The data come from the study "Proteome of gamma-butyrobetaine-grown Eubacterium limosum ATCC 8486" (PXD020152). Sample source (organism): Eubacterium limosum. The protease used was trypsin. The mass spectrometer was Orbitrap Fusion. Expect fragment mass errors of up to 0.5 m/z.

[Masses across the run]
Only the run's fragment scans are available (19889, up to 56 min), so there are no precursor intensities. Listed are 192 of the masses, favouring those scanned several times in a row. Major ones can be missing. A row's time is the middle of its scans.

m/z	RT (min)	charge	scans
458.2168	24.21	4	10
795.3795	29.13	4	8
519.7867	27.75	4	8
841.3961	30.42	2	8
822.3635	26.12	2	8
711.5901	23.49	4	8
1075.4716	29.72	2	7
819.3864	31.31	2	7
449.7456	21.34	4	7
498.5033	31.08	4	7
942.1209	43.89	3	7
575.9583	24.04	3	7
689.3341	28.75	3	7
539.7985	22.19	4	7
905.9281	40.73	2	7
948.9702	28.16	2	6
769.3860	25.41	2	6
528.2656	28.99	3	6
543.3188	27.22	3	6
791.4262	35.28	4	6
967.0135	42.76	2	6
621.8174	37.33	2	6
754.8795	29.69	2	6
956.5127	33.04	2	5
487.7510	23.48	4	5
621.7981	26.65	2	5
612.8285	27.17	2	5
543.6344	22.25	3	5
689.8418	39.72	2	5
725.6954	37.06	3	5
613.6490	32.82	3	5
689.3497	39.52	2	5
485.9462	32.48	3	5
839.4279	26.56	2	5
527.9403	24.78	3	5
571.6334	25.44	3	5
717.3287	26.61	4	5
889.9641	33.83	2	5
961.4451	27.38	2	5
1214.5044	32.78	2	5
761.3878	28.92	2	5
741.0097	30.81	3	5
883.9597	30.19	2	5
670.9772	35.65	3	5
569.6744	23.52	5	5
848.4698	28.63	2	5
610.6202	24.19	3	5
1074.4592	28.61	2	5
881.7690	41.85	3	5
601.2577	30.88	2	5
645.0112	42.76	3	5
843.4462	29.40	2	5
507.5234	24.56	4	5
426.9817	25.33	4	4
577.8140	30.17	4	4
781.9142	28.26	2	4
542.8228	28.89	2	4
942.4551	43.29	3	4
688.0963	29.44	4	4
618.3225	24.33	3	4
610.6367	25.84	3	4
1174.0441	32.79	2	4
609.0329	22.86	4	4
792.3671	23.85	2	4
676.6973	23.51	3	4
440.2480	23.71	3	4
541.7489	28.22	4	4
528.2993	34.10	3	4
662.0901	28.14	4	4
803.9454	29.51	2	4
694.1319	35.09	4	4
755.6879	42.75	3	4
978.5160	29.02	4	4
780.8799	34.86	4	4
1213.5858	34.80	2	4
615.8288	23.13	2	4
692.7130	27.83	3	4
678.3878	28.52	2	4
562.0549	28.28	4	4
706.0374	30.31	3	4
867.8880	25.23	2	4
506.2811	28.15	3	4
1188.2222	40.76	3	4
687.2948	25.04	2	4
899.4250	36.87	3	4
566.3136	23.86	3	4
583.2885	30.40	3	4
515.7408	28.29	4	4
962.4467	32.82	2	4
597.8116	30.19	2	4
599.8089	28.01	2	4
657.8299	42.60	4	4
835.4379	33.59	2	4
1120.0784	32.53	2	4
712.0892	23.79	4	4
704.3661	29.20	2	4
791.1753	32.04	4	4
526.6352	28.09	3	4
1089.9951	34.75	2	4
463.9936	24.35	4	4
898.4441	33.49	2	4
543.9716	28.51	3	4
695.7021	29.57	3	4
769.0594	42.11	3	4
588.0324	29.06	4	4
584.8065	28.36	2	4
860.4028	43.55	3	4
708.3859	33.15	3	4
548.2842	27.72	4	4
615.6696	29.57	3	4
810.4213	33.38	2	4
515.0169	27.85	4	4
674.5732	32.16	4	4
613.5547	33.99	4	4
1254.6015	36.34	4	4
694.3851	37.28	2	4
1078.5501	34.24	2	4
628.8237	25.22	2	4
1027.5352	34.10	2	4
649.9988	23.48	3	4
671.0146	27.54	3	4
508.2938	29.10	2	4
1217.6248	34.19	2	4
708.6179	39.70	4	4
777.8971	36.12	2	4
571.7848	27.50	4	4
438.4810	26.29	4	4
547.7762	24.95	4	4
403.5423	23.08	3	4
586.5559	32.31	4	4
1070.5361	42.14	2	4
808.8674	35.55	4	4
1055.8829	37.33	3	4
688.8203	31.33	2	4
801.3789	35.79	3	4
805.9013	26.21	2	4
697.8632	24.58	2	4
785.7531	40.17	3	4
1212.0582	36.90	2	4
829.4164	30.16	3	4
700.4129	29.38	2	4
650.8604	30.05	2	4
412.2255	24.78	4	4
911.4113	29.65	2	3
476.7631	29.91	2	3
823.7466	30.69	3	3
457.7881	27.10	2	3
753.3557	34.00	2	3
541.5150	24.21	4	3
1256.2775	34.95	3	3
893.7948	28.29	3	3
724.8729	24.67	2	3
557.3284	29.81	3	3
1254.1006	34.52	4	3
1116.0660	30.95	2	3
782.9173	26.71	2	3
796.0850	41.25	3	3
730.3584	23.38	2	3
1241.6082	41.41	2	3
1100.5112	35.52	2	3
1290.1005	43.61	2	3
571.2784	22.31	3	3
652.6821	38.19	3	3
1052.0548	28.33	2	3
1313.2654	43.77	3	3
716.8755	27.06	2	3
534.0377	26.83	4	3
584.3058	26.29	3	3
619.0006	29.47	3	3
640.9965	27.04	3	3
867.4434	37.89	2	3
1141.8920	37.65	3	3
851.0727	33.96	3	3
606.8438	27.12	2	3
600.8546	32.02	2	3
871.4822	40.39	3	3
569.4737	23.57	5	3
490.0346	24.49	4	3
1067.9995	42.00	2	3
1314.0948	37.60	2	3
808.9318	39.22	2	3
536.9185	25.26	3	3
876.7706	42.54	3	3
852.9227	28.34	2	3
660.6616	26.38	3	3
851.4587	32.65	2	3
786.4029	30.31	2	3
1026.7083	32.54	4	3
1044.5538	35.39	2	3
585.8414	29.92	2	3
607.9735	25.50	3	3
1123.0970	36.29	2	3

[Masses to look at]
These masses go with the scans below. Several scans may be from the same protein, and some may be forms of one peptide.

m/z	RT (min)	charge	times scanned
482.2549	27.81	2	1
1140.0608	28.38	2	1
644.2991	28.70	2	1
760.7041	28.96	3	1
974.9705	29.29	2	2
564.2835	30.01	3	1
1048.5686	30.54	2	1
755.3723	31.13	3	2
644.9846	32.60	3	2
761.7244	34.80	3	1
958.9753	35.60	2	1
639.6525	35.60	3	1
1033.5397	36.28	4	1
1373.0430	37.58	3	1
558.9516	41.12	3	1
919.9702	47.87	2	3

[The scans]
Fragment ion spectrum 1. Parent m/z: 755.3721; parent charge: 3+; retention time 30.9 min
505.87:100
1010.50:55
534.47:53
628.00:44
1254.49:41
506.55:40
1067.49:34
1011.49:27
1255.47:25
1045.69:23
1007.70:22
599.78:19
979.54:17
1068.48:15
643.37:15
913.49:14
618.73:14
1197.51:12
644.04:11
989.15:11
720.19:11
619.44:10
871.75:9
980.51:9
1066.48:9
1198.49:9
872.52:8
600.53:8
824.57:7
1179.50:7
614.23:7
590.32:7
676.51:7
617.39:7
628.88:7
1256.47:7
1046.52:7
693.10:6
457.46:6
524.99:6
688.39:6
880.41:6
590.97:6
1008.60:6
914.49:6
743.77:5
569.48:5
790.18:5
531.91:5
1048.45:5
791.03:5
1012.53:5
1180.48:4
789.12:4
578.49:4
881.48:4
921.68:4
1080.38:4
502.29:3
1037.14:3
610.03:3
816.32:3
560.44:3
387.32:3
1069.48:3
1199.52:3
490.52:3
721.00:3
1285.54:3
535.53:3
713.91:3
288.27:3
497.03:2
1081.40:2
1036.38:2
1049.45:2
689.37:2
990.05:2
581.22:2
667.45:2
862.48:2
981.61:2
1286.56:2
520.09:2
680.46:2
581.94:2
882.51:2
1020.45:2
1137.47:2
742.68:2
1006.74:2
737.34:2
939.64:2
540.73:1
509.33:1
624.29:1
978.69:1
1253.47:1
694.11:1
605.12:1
First choice: DAN[+0.9840]GAHITVVSMGPPQADDVLR
P(correct): 0.90
Fragment annotation:
288.27 → y2 +LR
387.32 → y3 +V
502.29 → y4 +D
617.39 → y5 +D
688.39 → y6 +A
816.32 → y7 +Q
913.49 → y8 +P
1010.50 → y9 +P
505.87 → y9^2+
1067.49 → y10 +G
1285.54 → y12 +SM
643.37 → y12^2+
880.41 → b9
979.54 → b10 +V
1066.48 → b11 +S
1197.51 → b12 +M
1254.49 → b13 +G
628.00 → b13^2+
989.15 → b20^2+
1045.69 → b21^2+ +L
1048.45 → b11-H2O
1179.50 → b12-H2O
618.73 → b13-H2O^2+
599.78 → y11^2+ or b12^2+
689.37 → y6 isotope
881.48 → b9 isotope
914.49 → y8 isotope
980.51 → b10 isotope
1011.49 → y9 isotope
1049.45 → b11-H2O isotope
1068.48 → y10 isotope
1255.47 → b13 isotope
1286.56 → y12 isotope

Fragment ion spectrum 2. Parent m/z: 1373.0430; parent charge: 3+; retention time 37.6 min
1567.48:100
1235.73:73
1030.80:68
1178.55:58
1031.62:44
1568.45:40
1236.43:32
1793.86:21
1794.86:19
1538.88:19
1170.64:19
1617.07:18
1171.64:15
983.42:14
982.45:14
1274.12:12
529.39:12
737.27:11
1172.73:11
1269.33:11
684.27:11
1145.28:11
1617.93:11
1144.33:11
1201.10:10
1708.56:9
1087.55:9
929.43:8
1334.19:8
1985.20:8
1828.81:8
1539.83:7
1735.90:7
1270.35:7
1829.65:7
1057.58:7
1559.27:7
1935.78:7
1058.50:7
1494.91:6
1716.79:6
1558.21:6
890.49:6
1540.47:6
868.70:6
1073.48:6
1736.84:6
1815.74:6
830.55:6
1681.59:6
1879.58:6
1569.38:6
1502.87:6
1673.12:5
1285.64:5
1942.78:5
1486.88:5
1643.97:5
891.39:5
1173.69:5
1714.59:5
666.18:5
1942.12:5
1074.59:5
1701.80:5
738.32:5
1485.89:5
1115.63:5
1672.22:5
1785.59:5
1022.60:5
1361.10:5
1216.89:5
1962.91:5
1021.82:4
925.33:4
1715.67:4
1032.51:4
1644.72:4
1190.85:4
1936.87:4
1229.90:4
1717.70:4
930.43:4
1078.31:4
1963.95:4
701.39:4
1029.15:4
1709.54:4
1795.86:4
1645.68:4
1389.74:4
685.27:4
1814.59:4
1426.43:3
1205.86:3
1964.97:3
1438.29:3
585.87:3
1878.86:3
First choice: QAIDGDTAQVGPQIAEHLNIPNVSYAEDIKVEGDAVIVK
P(correct): 0.90
Fragment annotation:
529.39 → y5
830.55 → y8 +EGD
929.43 → y9 +V
1057.58 → y10 +K
1170.64 → y11 +I
1285.64 → y12 +D
1485.89 → y14 +AE
1735.90 → y16 +SY
1269.33 → y36^3+
982.45 → b10-NH3
684.27 → b7-NH3 or y7-NH3
1708.56 → b32^2+ or y32^2+
930.43 → y9 isotope
1171.64 → y11 isotope
1486.88 → y14 isotope
1736.84 → y16 isotope

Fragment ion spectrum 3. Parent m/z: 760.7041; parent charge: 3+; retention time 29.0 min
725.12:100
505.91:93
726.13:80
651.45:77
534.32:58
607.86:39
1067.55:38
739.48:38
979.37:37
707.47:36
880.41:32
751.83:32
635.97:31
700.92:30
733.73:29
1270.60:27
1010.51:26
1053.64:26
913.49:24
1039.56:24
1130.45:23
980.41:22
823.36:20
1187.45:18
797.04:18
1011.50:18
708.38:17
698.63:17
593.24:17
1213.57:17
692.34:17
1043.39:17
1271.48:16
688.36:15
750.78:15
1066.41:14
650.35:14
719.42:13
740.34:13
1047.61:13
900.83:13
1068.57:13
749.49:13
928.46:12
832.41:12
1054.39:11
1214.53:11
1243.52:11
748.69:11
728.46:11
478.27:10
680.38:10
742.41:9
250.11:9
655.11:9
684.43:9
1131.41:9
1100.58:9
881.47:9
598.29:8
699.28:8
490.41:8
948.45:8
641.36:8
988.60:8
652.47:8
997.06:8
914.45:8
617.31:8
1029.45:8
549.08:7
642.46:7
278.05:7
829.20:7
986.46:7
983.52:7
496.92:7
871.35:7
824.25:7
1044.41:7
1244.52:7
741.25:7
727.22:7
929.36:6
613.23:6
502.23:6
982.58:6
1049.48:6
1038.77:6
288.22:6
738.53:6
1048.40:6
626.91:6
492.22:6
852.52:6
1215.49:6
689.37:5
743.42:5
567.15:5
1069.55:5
Against scan 1, this peptide measures about 16.00 Da heavier. The peaks in common include scan 1's y2, y4, y5, y6, y8, y9, y9^2+ and y10. Moved by the same mass, divided by the ion's charge: scan 1's b12 to 1213.57, b13 to 1270.60, b13^2+ to 635.97, b20^2+ to 997.06, b21^2+ to 1053.64.
First choice: DAN[+0.9840]GAHITVVSM[+15.9949]GPPQADDVLR
P(correct): 0.90
Fragment annotation:
288.22 → y2 +LR
502.23 → y4 +DV
617.31 → y5 +D
688.36 → y6 +A
913.49 → y8 +PQ
1010.51 → y9 +P
505.91 → y9^2+
1067.55 → y10 +G
607.86 → y11^2+ +M[+15.9949]
651.45 → y12^2+ +S
700.92 → y13^2+ +V
1047.61 → y20^2+
567.15 → b6
680.38 → b7 +I
880.41 → b9 +TV
979.37 → b10 +V
490.41 → b10^2+
1066.41 → b11 +S
1213.57 → b12 +M[+15.9949]
1270.60 → b13 +G
635.97 → b13^2+
684.43 → b14^2+ +P
797.04 → b16^2+ +PQ
832.41 → b17^2+ +A
997.06 → b20^2+ +DDV
1053.64 → b21^2+ +L
598.29 → b12-H2O^2+
823.36 → b17-H2O^2+
689.37 → y6 isotope
881.47 → b9 isotope
914.45 → y8 isotope
980.41 → b10 isotope
1011.50 → y9 isotope
1068.57 → y10 isotope
1271.48 → b13 isotope

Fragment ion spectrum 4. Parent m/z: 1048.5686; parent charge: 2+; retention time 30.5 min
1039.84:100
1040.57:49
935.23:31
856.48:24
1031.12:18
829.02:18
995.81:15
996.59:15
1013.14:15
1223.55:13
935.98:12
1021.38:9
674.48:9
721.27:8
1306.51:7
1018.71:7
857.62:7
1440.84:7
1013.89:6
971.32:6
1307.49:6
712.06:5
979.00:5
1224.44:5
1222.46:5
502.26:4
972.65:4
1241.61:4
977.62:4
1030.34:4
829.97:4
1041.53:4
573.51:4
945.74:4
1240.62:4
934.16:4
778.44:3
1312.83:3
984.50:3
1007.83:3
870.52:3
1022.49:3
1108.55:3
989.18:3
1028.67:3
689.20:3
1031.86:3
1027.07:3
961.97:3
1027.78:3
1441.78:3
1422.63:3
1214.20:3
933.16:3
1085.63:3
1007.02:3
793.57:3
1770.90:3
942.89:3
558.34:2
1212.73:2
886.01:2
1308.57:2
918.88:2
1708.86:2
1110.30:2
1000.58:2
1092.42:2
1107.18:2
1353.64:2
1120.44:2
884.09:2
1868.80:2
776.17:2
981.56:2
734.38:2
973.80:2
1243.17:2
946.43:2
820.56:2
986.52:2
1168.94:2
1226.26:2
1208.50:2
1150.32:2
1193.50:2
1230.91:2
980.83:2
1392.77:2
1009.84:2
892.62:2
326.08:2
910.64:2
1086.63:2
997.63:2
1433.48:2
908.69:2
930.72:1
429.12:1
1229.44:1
First choice: QVPDTN[+0.9840]EVKLDPVTGTLIR
P(correct): 0.90
Fragment annotation:
502.26 → y4
856.48 → y8
1212.73 → y11 +KLD
1440.84 → y13 +EV
721.27 → y13^2+
778.44 → y14^2+ +N[+0.9840]
829.02 → y15^2+ +T
935.23 → y17^2+ +PD
1240.62 → b11
1108.55 → b10-NH3
1222.46 → b11-H2O
1223.55 → b11-NH3
1039.84 → p-H2O^2+
857.62 → y8 isotope
1224.44 → b11-NH3 isotope
1441.78 → y13 isotope

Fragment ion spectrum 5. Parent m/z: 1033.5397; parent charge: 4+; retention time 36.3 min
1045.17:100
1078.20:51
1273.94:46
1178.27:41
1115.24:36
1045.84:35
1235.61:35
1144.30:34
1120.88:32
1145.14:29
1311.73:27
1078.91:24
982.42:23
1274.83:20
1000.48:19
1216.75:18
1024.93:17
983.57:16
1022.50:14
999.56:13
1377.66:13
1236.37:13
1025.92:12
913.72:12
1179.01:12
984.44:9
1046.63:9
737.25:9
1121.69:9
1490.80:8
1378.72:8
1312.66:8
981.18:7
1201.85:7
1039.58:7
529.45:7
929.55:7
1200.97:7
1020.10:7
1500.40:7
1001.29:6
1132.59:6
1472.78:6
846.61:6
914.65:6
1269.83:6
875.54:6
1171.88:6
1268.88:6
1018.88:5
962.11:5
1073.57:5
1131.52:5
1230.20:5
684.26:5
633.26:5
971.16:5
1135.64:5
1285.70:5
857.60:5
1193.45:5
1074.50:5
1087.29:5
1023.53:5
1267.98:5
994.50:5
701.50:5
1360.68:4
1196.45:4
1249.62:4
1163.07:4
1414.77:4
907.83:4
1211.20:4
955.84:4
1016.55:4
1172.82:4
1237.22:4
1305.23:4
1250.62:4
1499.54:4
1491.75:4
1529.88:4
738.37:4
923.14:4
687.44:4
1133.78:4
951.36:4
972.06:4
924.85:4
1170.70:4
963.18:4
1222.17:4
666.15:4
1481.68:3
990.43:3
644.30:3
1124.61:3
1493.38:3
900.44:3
First choice: QAIDGDTAQVGPQIAEHLNIPNISYAEDIKVEGDAVIVK
P(correct): 0.99
Fragment annotation:
644.30 → y6
929.55 → y9 +VEG
1170.70 → y11 +IK
1285.70 → y12 +D
1087.29 → y20^2+
1045.17 → y29^3+
1120.88 → y31^3+ +QV
1178.27 → y33^3+ +TA
1216.75 → y34^3+ +D
1235.61 → y35^3+ +G
1273.94 → y36^3+ +D
1311.73 → y37^3+ +I
900.44 → b9
999.56 → b10 +V
1377.66 → b14-NH3
982.42 → b10-NH3 or y18^2+
1078.20 → y30^3+ or y20-H2O^2+
1378.72 → b14-NH3 isotope

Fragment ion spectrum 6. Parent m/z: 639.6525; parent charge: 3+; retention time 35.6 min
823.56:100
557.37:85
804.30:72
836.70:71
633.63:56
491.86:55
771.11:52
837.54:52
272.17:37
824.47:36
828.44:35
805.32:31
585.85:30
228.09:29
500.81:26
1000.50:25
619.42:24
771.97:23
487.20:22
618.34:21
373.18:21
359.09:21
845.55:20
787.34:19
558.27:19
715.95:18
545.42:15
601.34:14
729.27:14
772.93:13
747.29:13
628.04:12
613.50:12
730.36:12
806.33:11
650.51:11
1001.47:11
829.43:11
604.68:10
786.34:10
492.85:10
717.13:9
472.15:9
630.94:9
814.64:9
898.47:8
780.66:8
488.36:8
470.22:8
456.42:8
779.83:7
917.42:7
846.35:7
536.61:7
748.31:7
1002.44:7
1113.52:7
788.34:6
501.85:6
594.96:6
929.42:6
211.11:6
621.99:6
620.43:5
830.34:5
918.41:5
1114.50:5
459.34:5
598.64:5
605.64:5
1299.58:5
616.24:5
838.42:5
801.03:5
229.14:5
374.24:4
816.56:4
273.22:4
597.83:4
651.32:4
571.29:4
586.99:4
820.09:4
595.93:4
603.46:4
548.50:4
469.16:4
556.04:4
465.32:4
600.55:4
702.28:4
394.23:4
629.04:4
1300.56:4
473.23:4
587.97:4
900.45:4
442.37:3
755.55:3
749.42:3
First choice: VQMPC[+57.0215]LVTALGEMNTPR
P(correct): 0.99
Fragment annotation:
272.17 → y2 +PR
373.18 → y3 +T
487.20 → y4 +N
618.34 → y5 +M
747.29 → y6 +E
804.30 → y7 +G
917.42 → y8 +L
459.34 → y8^2+
545.42 → y10^2+ +TA
594.96 → y11^2+ +V
779.83 → y14^2+ +PC[+57.0215]L
845.55 → y15^2+ +M
228.09 → b2 +VQ
359.09 → b3 +M
616.24 → b5 +PC[+57.0215]
729.27 → b6 +L
828.44 → b7 +V
929.42 → b8 +T
465.32 → b8^2+
1000.50 → b9 +A
500.81 → b9^2+
1113.52 → b10 +L
557.37 → b10^2+
585.85 → b11^2+ +G
1299.58 → b12 +E
650.51 → b12^2+
715.95 → b13^2+ +M
823.56 → b15^2+ +NT
470.22 → y4-NH3
601.34 → y5-NH3
786.34 → y7-H2O
787.34 → y7-NH3
211.11 → b2-NH3
491.86 → b9-H2O^2+
633.63 → p-H2O^3+
488.36 → y4 isotope
748.31 → y6 isotope
788.34 → y7-NH3 isotope
805.32 → y7 isotope
829.43 → b7 isotope
918.41 → y8 isotope
1001.47 → b9 isotope
1114.50 → b10 isotope
1300.56 → b12 isotope

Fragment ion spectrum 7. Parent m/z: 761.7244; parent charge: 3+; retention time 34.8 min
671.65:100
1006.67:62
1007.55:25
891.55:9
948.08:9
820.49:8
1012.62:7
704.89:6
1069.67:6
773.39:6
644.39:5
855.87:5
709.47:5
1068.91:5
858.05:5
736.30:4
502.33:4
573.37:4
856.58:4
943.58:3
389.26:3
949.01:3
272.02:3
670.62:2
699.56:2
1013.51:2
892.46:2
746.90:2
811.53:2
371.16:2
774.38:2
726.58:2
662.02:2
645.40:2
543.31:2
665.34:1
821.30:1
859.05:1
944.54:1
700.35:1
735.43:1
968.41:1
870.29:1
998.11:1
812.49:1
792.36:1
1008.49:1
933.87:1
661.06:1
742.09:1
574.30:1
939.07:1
First choice: DGVPSIMNPDDKAGLEAALELK
P(correct): 0.99
Fragment annotation:
389.26 → y3 +ELK
502.33 → y4 +L
573.37 → y5 +A
644.39 → y6 +A
773.39 → y7 +E
943.58 → y9 +GL
858.05 → y16^2+
1006.67 → y19^2+ +PSI
671.65 → y19^3+
272.02 → b3 +DGV
699.56 → b14^2+
820.49 → b16^2+ +LE
855.87 → b17^2+ +A
891.55 → b18^2+ +A
948.08 → b19^2+ +L
1012.62 → b20^2+ +E
746.90 → b15-H2O^2+
574.30 → y5 isotope
645.40 → y6 isotope
774.38 → y7 isotope
944.54 → y9 isotope

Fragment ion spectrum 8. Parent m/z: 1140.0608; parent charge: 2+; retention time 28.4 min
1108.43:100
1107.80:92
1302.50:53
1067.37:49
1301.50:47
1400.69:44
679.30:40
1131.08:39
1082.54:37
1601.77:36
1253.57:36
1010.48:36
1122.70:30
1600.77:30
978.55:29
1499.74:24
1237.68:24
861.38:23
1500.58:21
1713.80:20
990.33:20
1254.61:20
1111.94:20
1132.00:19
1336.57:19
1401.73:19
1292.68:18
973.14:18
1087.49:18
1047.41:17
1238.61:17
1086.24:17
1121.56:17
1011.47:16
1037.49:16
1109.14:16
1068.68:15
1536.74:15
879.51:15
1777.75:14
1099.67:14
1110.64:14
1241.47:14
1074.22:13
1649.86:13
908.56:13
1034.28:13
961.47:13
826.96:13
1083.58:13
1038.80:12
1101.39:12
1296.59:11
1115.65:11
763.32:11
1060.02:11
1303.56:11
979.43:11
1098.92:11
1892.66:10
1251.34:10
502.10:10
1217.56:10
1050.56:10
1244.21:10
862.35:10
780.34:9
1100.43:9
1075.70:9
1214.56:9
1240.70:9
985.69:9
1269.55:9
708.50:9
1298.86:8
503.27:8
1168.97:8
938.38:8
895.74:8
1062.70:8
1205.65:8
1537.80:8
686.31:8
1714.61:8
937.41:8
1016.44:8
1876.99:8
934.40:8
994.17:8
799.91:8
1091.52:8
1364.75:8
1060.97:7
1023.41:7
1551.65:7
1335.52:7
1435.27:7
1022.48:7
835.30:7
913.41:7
Compared with scan 3, the neutral mass is about 0.98 Da lighter. The peaks in common include scan 3's y8, y9 and y10.
First choice: DANGAHITVVSM[+15.9949]GPPQADDVLR
P(correct): 0.99
Fragment annotation:
913.41 → y8
1010.48 → y9 +P
1067.37 → y10 +G
1214.56 → y11 +M[+15.9949]
1301.50 → y12 +S
1400.69 → y13 +V
1499.74 → y14 +V
1600.77 → y15 +T
1713.80 → y16 +I
1082.54 → y21^2+
679.30 → b7
780.34 → b8 +T
879.51 → b9 +V
978.55 → b10 +V
1269.55 → b13 +SM[+15.9949]G
1777.75 → b18
1892.66 → b19 +D
763.32 → b8-NH3
861.38 → b9-H2O
961.47 → b10-NH3
1037.49 → a11
1047.41 → b11-H2O or y20^2+
1131.08 → p-H2O^2+
979.43 → b10 isotope
1011.47 → y9 isotope
1401.73 → y13 isotope
1500.58 → y14 isotope
1601.77 → y15 isotope
1714.61 → y16 isotope

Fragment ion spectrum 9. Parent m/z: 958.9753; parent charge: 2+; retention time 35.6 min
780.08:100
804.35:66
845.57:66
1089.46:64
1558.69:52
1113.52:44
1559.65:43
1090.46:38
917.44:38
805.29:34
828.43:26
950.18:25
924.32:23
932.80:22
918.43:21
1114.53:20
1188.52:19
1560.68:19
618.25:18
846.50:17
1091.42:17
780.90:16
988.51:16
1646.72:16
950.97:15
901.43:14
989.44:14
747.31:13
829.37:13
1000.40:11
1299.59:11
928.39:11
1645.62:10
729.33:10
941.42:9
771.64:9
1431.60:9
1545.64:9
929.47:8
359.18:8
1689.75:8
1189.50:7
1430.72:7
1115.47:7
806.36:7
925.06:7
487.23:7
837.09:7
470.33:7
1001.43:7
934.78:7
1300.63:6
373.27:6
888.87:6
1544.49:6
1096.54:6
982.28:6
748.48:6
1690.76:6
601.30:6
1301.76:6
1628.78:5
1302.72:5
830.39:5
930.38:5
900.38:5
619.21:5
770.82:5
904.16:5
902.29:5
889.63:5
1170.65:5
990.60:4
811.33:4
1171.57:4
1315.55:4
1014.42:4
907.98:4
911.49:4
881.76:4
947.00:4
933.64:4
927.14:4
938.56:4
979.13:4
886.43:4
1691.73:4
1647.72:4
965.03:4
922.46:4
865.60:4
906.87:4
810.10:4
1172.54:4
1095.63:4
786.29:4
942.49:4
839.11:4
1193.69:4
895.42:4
Same neutral mass as scan 6, at another charge and at about the same time. The peaks in common include scan 6's y3, y4, y5, y6, y7, y8, y14^2+ and y15^2+.
First choice: VQMPC[+57.0215]LVTALGEMNTPR
P(correct): 0.99
Fragment annotation:
373.27 → y3 +TPR
487.23 → y4 +N
618.25 → y5 +M
747.31 → y6 +E
804.35 → y7 +G
917.44 → y8 +L
988.51 → y9 +A
1089.46 → y10 +T
1188.52 → y11 +V
1558.69 → y14 +PC[+57.0215]L
780.08 → y14^2+
1689.75 → y15 +M
845.57 → y15^2+
359.18 → b3 +VQM
729.33 → b6 +PC[+57.0215]L
828.43 → b7 +V
1000.40 → b9 +TA
1113.52 → b10 +L
1299.59 → b12 +GE
1430.72 → b13 +M
1645.62 → b15 +NT
601.30 → y5-NH3
786.29 → y7-H2O
811.33 → b7-NH3
911.49 → b8-H2O
1095.63 → b10-H2O
1096.54 → b10-NH3
1628.78 → b15-NH3
901.43 → a8
950.18 → p-H2O^2+
619.21 → y5 isotope
748.48 → y6 isotope
805.29 → y7 isotope
829.37 → b7 isotope
918.43 → y8 isotope
1001.43 → b9 isotope
1090.46 → y10 isotope
1114.53 → b10 isotope
1189.50 → y11 isotope
1300.63 → b12 isotope
1559.65 → y14 isotope
1690.76 → y15 isotope

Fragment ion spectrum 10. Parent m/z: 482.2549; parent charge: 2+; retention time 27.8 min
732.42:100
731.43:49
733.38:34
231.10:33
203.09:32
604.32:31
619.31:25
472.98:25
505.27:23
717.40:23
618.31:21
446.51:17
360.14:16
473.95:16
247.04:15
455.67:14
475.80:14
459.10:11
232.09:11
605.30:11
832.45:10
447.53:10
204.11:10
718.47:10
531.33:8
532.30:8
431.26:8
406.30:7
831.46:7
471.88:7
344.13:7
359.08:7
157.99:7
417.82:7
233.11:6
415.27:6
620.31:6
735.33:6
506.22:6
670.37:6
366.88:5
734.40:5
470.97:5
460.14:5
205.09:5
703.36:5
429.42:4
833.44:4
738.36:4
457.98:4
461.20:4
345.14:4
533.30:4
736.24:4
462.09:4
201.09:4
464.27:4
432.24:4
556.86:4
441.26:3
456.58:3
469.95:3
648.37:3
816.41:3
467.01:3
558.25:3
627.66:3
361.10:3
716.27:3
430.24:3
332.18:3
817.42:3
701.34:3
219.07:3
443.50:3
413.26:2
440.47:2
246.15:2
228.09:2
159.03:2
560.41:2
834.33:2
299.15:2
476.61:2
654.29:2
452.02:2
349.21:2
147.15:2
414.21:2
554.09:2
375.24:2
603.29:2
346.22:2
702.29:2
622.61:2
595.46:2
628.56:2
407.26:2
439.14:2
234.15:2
First choice: MN[+0.9840]IVVC[+57.0215]VK
P(correct): 0.98
Fragment annotation:
147.15 → y1 +K
246.15 → y2 +V
505.27 → y4 +VC[+57.0215]
604.32 → y5 +V
717.40 → y6 +I
832.45 → y7 +N[+0.9840]
247.04 → b2 +MN[+0.9840]
360.14 → b3 +I
459.10 → b4 +V
558.25 → b5 +V
441.26 → b4-H2O
701.34 → b6-NH3
219.07 → a2
332.18 → a3
361.10 → b3 isotope
460.14 → b4 isotope
506.22 → y4 isotope
605.30 → y5 isotope
718.47 → y6 isotope
833.44 → y7 isotope

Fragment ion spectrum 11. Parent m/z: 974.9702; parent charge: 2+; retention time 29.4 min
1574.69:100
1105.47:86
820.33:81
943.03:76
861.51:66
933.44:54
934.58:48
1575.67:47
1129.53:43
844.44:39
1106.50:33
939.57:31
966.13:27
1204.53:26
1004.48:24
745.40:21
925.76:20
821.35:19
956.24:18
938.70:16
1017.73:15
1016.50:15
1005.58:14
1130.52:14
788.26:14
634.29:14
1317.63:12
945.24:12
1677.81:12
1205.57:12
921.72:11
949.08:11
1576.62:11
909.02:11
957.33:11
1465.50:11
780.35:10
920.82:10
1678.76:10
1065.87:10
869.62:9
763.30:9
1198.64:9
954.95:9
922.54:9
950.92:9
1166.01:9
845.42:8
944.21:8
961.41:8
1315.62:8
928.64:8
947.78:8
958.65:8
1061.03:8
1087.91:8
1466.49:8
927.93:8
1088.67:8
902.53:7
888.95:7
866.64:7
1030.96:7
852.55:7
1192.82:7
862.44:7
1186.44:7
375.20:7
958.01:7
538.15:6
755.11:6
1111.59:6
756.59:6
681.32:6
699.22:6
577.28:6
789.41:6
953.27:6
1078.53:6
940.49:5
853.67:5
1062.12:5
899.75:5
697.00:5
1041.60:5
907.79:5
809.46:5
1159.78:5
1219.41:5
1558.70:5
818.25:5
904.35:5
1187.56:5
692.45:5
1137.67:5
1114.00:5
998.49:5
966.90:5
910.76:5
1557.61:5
First choice: VQM[+15.9949]PC[+57.0215]LVTALGEM[+15.9949]NTPR
P(correct): 0.99
Fragment annotation:
634.29 → y5
763.30 → y6 +E
820.33 → y7 +G
933.44 → y8 +L
1004.48 → y9 +A
1105.47 → y10 +T
1204.53 → y11 +V
1317.63 → y12 +L
1574.69 → y14 +PC[+57.0215]
861.51 → y15^2+ +M[+15.9949]
375.20 → b3 +VQM[+15.9949]
745.40 → b6 +PC[+57.0215]L
844.44 → b7 +V
1016.50 → b9 +TA
1129.53 → b10 +L
1315.62 → b12 +GE
1677.81 → b15 +M[+15.9949]NT
998.49 → b9-H2O
1111.59 → b10-H2O
1558.70 → b14-H2O
966.13 → p-H2O^2+
821.35 → y7 isotope
845.42 → b7 isotope
1005.58 → y9 isotope
1106.50 → y10 isotope
1130.52 → b10 isotope
1205.57 → y11 isotope
1575.67 → y14 isotope
1678.76 → b15 isotope

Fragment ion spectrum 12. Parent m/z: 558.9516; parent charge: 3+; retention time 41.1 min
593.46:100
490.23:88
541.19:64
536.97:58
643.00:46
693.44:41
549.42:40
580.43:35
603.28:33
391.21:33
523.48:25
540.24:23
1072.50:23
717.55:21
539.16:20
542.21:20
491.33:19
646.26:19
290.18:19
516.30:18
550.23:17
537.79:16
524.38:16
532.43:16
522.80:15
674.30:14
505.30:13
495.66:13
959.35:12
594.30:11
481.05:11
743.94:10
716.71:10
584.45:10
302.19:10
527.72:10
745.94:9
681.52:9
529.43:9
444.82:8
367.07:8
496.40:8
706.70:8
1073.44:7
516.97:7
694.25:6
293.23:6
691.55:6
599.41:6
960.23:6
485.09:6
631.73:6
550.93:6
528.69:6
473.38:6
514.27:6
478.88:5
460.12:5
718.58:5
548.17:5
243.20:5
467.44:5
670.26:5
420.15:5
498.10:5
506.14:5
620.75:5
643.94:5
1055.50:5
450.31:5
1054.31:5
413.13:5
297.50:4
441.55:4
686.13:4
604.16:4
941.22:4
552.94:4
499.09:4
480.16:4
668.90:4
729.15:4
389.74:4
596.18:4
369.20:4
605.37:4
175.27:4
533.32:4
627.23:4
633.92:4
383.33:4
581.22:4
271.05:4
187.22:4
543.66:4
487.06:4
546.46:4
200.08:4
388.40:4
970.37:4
First choice: EALAMGADEAILVTDR
P(correct): 0.99
Fragment annotation:
175.27 → y1 +R
290.18 → y2 +D
391.21 → y3 +T
490.23 → y4 +V
603.28 → y5 +L
302.19 → y5^2+
580.43 → y11^2+
646.26 → y12^2+ +M
681.52 → y13^2+ +A
444.82 → b9^2+
959.35 → b10 +A
1072.50 → b11 +I
536.97 → b11^2+
593.46 → b12^2+ +L
643.00 → b13^2+ +V
693.44 → b14^2+ +T
527.72 → b11-H2O^2+
584.45 → b12-H2O^2+
516.30 → b5 or y9^2+
491.33 → y4 isotope
604.16 → y5 isotope
960.23 → b10 isotope
1073.44 → b11 isotope

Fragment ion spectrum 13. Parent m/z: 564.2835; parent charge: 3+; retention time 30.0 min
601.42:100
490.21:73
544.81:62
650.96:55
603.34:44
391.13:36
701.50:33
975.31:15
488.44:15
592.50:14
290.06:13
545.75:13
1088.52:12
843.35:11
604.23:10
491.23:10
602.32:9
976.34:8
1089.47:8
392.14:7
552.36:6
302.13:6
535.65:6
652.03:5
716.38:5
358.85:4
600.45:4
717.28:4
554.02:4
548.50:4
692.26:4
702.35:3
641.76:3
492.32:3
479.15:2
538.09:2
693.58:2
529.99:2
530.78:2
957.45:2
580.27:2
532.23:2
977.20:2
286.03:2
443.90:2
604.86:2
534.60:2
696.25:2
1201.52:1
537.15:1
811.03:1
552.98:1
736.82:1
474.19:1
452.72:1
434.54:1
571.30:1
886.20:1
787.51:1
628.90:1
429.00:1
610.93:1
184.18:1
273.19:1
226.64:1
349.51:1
Against scan 12, this peptide measures about 16.00 Da heavier. Shared peaks include scan 12's y2, y3, y4, y5 and y5^2+. Moved by the same mass, divided by the ion's charge: that scan's b10 to 975.31, b11 to 1088.52, b11^2+ to 544.81, b12^2+ to 601.42, b13^2+ to 650.96.
First choice: EALAM[+15.9949]GADEAILVTDR
P(correct): 0.90
Fragment annotation:
290.06 → y2 +DR
391.13 → y3 +T
490.21 → y4 +V
603.34 → y5 +L
302.13 → y5^2+
716.38 → y6 +I
358.85 → y6^2+
975.31 → b10
488.44 → b10^2+
1088.52 → b11 +I
544.81 → b11^2+
1201.52 → b12 +L
601.42 → b12^2+
650.96 → b13^2+ +V
701.50 → b14^2+ +T
957.45 → b10-H2O
479.15 → b10-H2O^2+
535.65 → b11-H2O^2+
592.50 → b12-H2O^2+
641.76 → b13-H2O^2+
692.26 → b14-H2O^2+
392.14 → y3 isotope
491.23 → y4 isotope
604.23 → y5 isotope
976.34 → b10 isotope
1089.47 → b11 isotope

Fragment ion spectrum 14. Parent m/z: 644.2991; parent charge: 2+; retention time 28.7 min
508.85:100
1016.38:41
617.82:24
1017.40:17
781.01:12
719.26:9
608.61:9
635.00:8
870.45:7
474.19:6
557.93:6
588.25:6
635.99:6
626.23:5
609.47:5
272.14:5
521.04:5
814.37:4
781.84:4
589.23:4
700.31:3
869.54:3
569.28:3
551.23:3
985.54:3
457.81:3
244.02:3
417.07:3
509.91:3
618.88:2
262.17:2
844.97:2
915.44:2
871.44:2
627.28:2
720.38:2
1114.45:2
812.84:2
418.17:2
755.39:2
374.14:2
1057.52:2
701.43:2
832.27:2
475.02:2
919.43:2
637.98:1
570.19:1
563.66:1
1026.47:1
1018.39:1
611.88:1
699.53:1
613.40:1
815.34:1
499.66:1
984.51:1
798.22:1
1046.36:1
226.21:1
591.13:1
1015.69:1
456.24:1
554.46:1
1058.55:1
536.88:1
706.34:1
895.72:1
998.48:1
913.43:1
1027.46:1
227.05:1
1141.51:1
First choice: DGVPSIMNPDDK
P(correct): 0.99
Fragment annotation:
262.17 → y2 +DK
474.19 → y4 +PD
588.25 → y5 +N
719.26 → y6 +M
1016.38 → y9 +PSI
508.85 → y9^2+
272.14 → b3 +DGV
569.28 → b6 +PSI
700.31 → b7 +M
551.23 → b6-H2O
475.02 → y4 isotope
570.19 → b6 isotope
701.43 → b7 isotope
720.38 → y6 isotope
1017.40 → y9 isotope

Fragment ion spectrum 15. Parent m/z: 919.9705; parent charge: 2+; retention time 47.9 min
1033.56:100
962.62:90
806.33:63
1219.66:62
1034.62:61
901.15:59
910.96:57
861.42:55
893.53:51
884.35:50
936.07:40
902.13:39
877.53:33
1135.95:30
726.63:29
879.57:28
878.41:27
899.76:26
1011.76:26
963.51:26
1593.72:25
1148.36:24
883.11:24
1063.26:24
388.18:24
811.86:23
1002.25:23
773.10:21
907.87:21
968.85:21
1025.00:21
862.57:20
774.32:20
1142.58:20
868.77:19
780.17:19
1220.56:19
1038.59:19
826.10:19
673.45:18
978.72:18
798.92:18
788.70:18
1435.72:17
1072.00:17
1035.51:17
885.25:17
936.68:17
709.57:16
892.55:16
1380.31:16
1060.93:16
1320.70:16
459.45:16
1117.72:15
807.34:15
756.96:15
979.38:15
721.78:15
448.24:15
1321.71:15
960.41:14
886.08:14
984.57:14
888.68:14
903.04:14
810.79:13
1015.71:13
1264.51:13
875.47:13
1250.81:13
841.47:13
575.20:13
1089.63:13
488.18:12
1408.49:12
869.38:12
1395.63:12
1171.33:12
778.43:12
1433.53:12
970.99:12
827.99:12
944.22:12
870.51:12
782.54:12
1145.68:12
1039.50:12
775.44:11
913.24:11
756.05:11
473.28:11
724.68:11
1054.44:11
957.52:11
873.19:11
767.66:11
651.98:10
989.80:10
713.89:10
First choice: AFGGADTWATSTTIAAAVK
P(correct): 0.99
Fragment annotation:
388.18 → y4
673.45 → y7 +TIA
861.42 → y9 +ST
962.62 → y10 +T
1033.56 → y11 +A
1219.66 → y12 +W
1320.70 → y13 +T
1435.72 → y14 +D
782.54 → y16^2+ +GA
884.35 → y18^2+ +FG
806.33 → b8
877.53 → b9 +A
1593.72 → b17
960.41 → b10-H2O
910.96 → p-H2O^2+
807.34 → b8 isotope
862.57 → y9 isotope
963.51 → y10 isotope
1034.62 → y11 isotope
1220.56 → y12 isotope
1321.71 → y13 isotope

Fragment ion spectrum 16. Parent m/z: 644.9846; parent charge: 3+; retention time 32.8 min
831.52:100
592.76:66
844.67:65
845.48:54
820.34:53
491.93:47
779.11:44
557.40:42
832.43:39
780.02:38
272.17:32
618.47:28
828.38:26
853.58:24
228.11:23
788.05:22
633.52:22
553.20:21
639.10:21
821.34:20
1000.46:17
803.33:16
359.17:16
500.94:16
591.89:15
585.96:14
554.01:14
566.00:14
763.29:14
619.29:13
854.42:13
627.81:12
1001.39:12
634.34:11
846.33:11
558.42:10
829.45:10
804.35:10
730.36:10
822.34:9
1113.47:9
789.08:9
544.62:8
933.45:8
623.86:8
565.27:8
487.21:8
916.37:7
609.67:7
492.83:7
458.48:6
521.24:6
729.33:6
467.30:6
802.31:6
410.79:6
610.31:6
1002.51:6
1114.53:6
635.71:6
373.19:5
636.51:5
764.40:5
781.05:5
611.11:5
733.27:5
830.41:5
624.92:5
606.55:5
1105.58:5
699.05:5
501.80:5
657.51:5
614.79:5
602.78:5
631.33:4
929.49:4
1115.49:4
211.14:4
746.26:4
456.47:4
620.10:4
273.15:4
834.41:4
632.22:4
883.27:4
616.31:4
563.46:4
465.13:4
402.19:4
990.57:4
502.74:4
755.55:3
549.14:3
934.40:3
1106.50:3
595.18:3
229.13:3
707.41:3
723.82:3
Against scan 11, this peptide measures about 15.99 Da lighter. Recurring here: that scan's y6, y7, y8 and y10. Shifted by that mass: scan 11's b3 to 359.17, b6 to 729.33, b7 to 828.38, b9 to 1000.46, b10 to 1113.47.
First choice: VQMPC[+57.0215]LVTALGEM[+15.9949]NTPR
P(correct): 0.99
Fragment annotation:
272.17 → y2 +PR
373.19 → y3 +T
487.21 → y4 +N
763.29 → y6 +EM[+15.9949]
820.34 → y7 +G
933.45 → y8 +L
467.30 → y8^2+
1105.58 → y10 +TA
553.20 → y10^2+
602.78 → y11^2+ +V
788.05 → y14^2+ +PC[+57.0215]L
853.58 → y15^2+ +M
228.11 → b2 +VQ
359.17 → b3 +M
729.33 → b6 +PC[+57.0215]L
828.38 → b7 +V
929.49 → b8 +T
1000.46 → b9 +A
500.94 → b9^2+
1113.47 → b10 +L
557.40 → b10^2+
585.96 → b11^2+ +G
723.82 → b13^2+ +EM[+15.9949]
831.52 → b15^2+ +NT
746.26 → y6-NH3
802.31 → y7-H2O
803.33 → y7-NH3
730.36 → y13-H2O^2+
211.14 → b2-NH3
491.93 → b9-H2O^2+
639.10 → p-H2O^3+
764.40 → y6 isotope
804.35 → y7-NH3 isotope
821.34 → y7 isotope
829.45 → b7 isotope
934.40 → y8 isotope
1001.39 → b9 isotope
1106.50 → y10 isotope
1114.53 → b10 isotope

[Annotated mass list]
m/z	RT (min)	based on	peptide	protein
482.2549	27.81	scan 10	MN[+0.9840]IVVC[+57.0215]VK	Electron transfer flavoprotein small subunit (A0AAC9W1U6)
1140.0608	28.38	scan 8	DANGAHITVVSM[+15.9949]GPPQADDVLR	Electron transfer flavoprotein small subunit (A0AAC9W1U6)
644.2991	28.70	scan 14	DGVPSIMNPDDK	Electron transfer flavoprotein small subunit (A0AAC9W1U6)
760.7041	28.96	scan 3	DAN[+0.9840]GAHITVVSM[+15.9949]GPPQADDVLR	Electron transfer flavoprotein small subunit (A0AAC9W1U6)
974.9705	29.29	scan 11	VQM[+15.9949]PC[+57.0215]LVTALGEM[+15.9949]NTPR	Electron transfer flavoprotein small subunit (A0AAC9W1U6)
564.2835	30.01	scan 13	EALAM[+15.9949]GADEAILVTDR	Electron transfer flavoprotein small subunit (A0AAC9W1U6)
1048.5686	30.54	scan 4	QVPDTN[+0.9840]EVKLDPVTGTLIR	Electron transfer flavoprotein small subunit (A0AAC9W1U6)
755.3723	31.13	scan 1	DAN[+0.9840]GAHITVVSMGPPQADDVLR	Electron transfer flavoprotein small subunit (A0AAC9W1U6)
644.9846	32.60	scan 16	VQMPC[+57.0215]LVTALGEM[+15.9949]NTPR	Electron transfer flavoprotein small subunit (A0AAC9W1U6)
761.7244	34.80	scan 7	DGVPSIMNPDDKAGLEAALELK	Electron transfer flavoprotein small subunit (A0AAC9W1U6)
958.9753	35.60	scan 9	VQMPC[+57.0215]LVTALGEMNTPR	Electron transfer flavoprotein small subunit (A0AAC9W1U6)
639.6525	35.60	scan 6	VQMPC[+57.0215]LVTALGEMNTPR	Electron transfer flavoprotein small subunit (A0AAC9W1U6)
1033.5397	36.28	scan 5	QAIDGDTAQVGPQIAEHLNIPNISYAEDIKVEGDAVIVK	Electron transfer flavoprotein small subunit (A0AAC9W1U6)
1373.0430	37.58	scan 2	QAIDGDTAQVGPQIAEHLNIPNVSYAEDIKVEGDAVIVK	a variant or close relative of Electron transfer flavoprotein small subunit (A0AAC9W1U6)
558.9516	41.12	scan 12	EALAMGADEAILVTDR	Electron transfer flavoprotein small subunit (A0AAC9W1U6)
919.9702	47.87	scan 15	AFGGADTWATSTTIAAAVK	Electron transfer flavoprotein small subunit (A0AAC9W1U6)

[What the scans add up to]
- Scans 1, 2, 3, 4, 5, 6, 7, 8, 9, 10, 11, 12, 13, 14, 15 and 16: 10 peptides of Electron transfer flavoprotein small subunit (B2M23_01175, A0AAC9W1U6) or of its close relatives.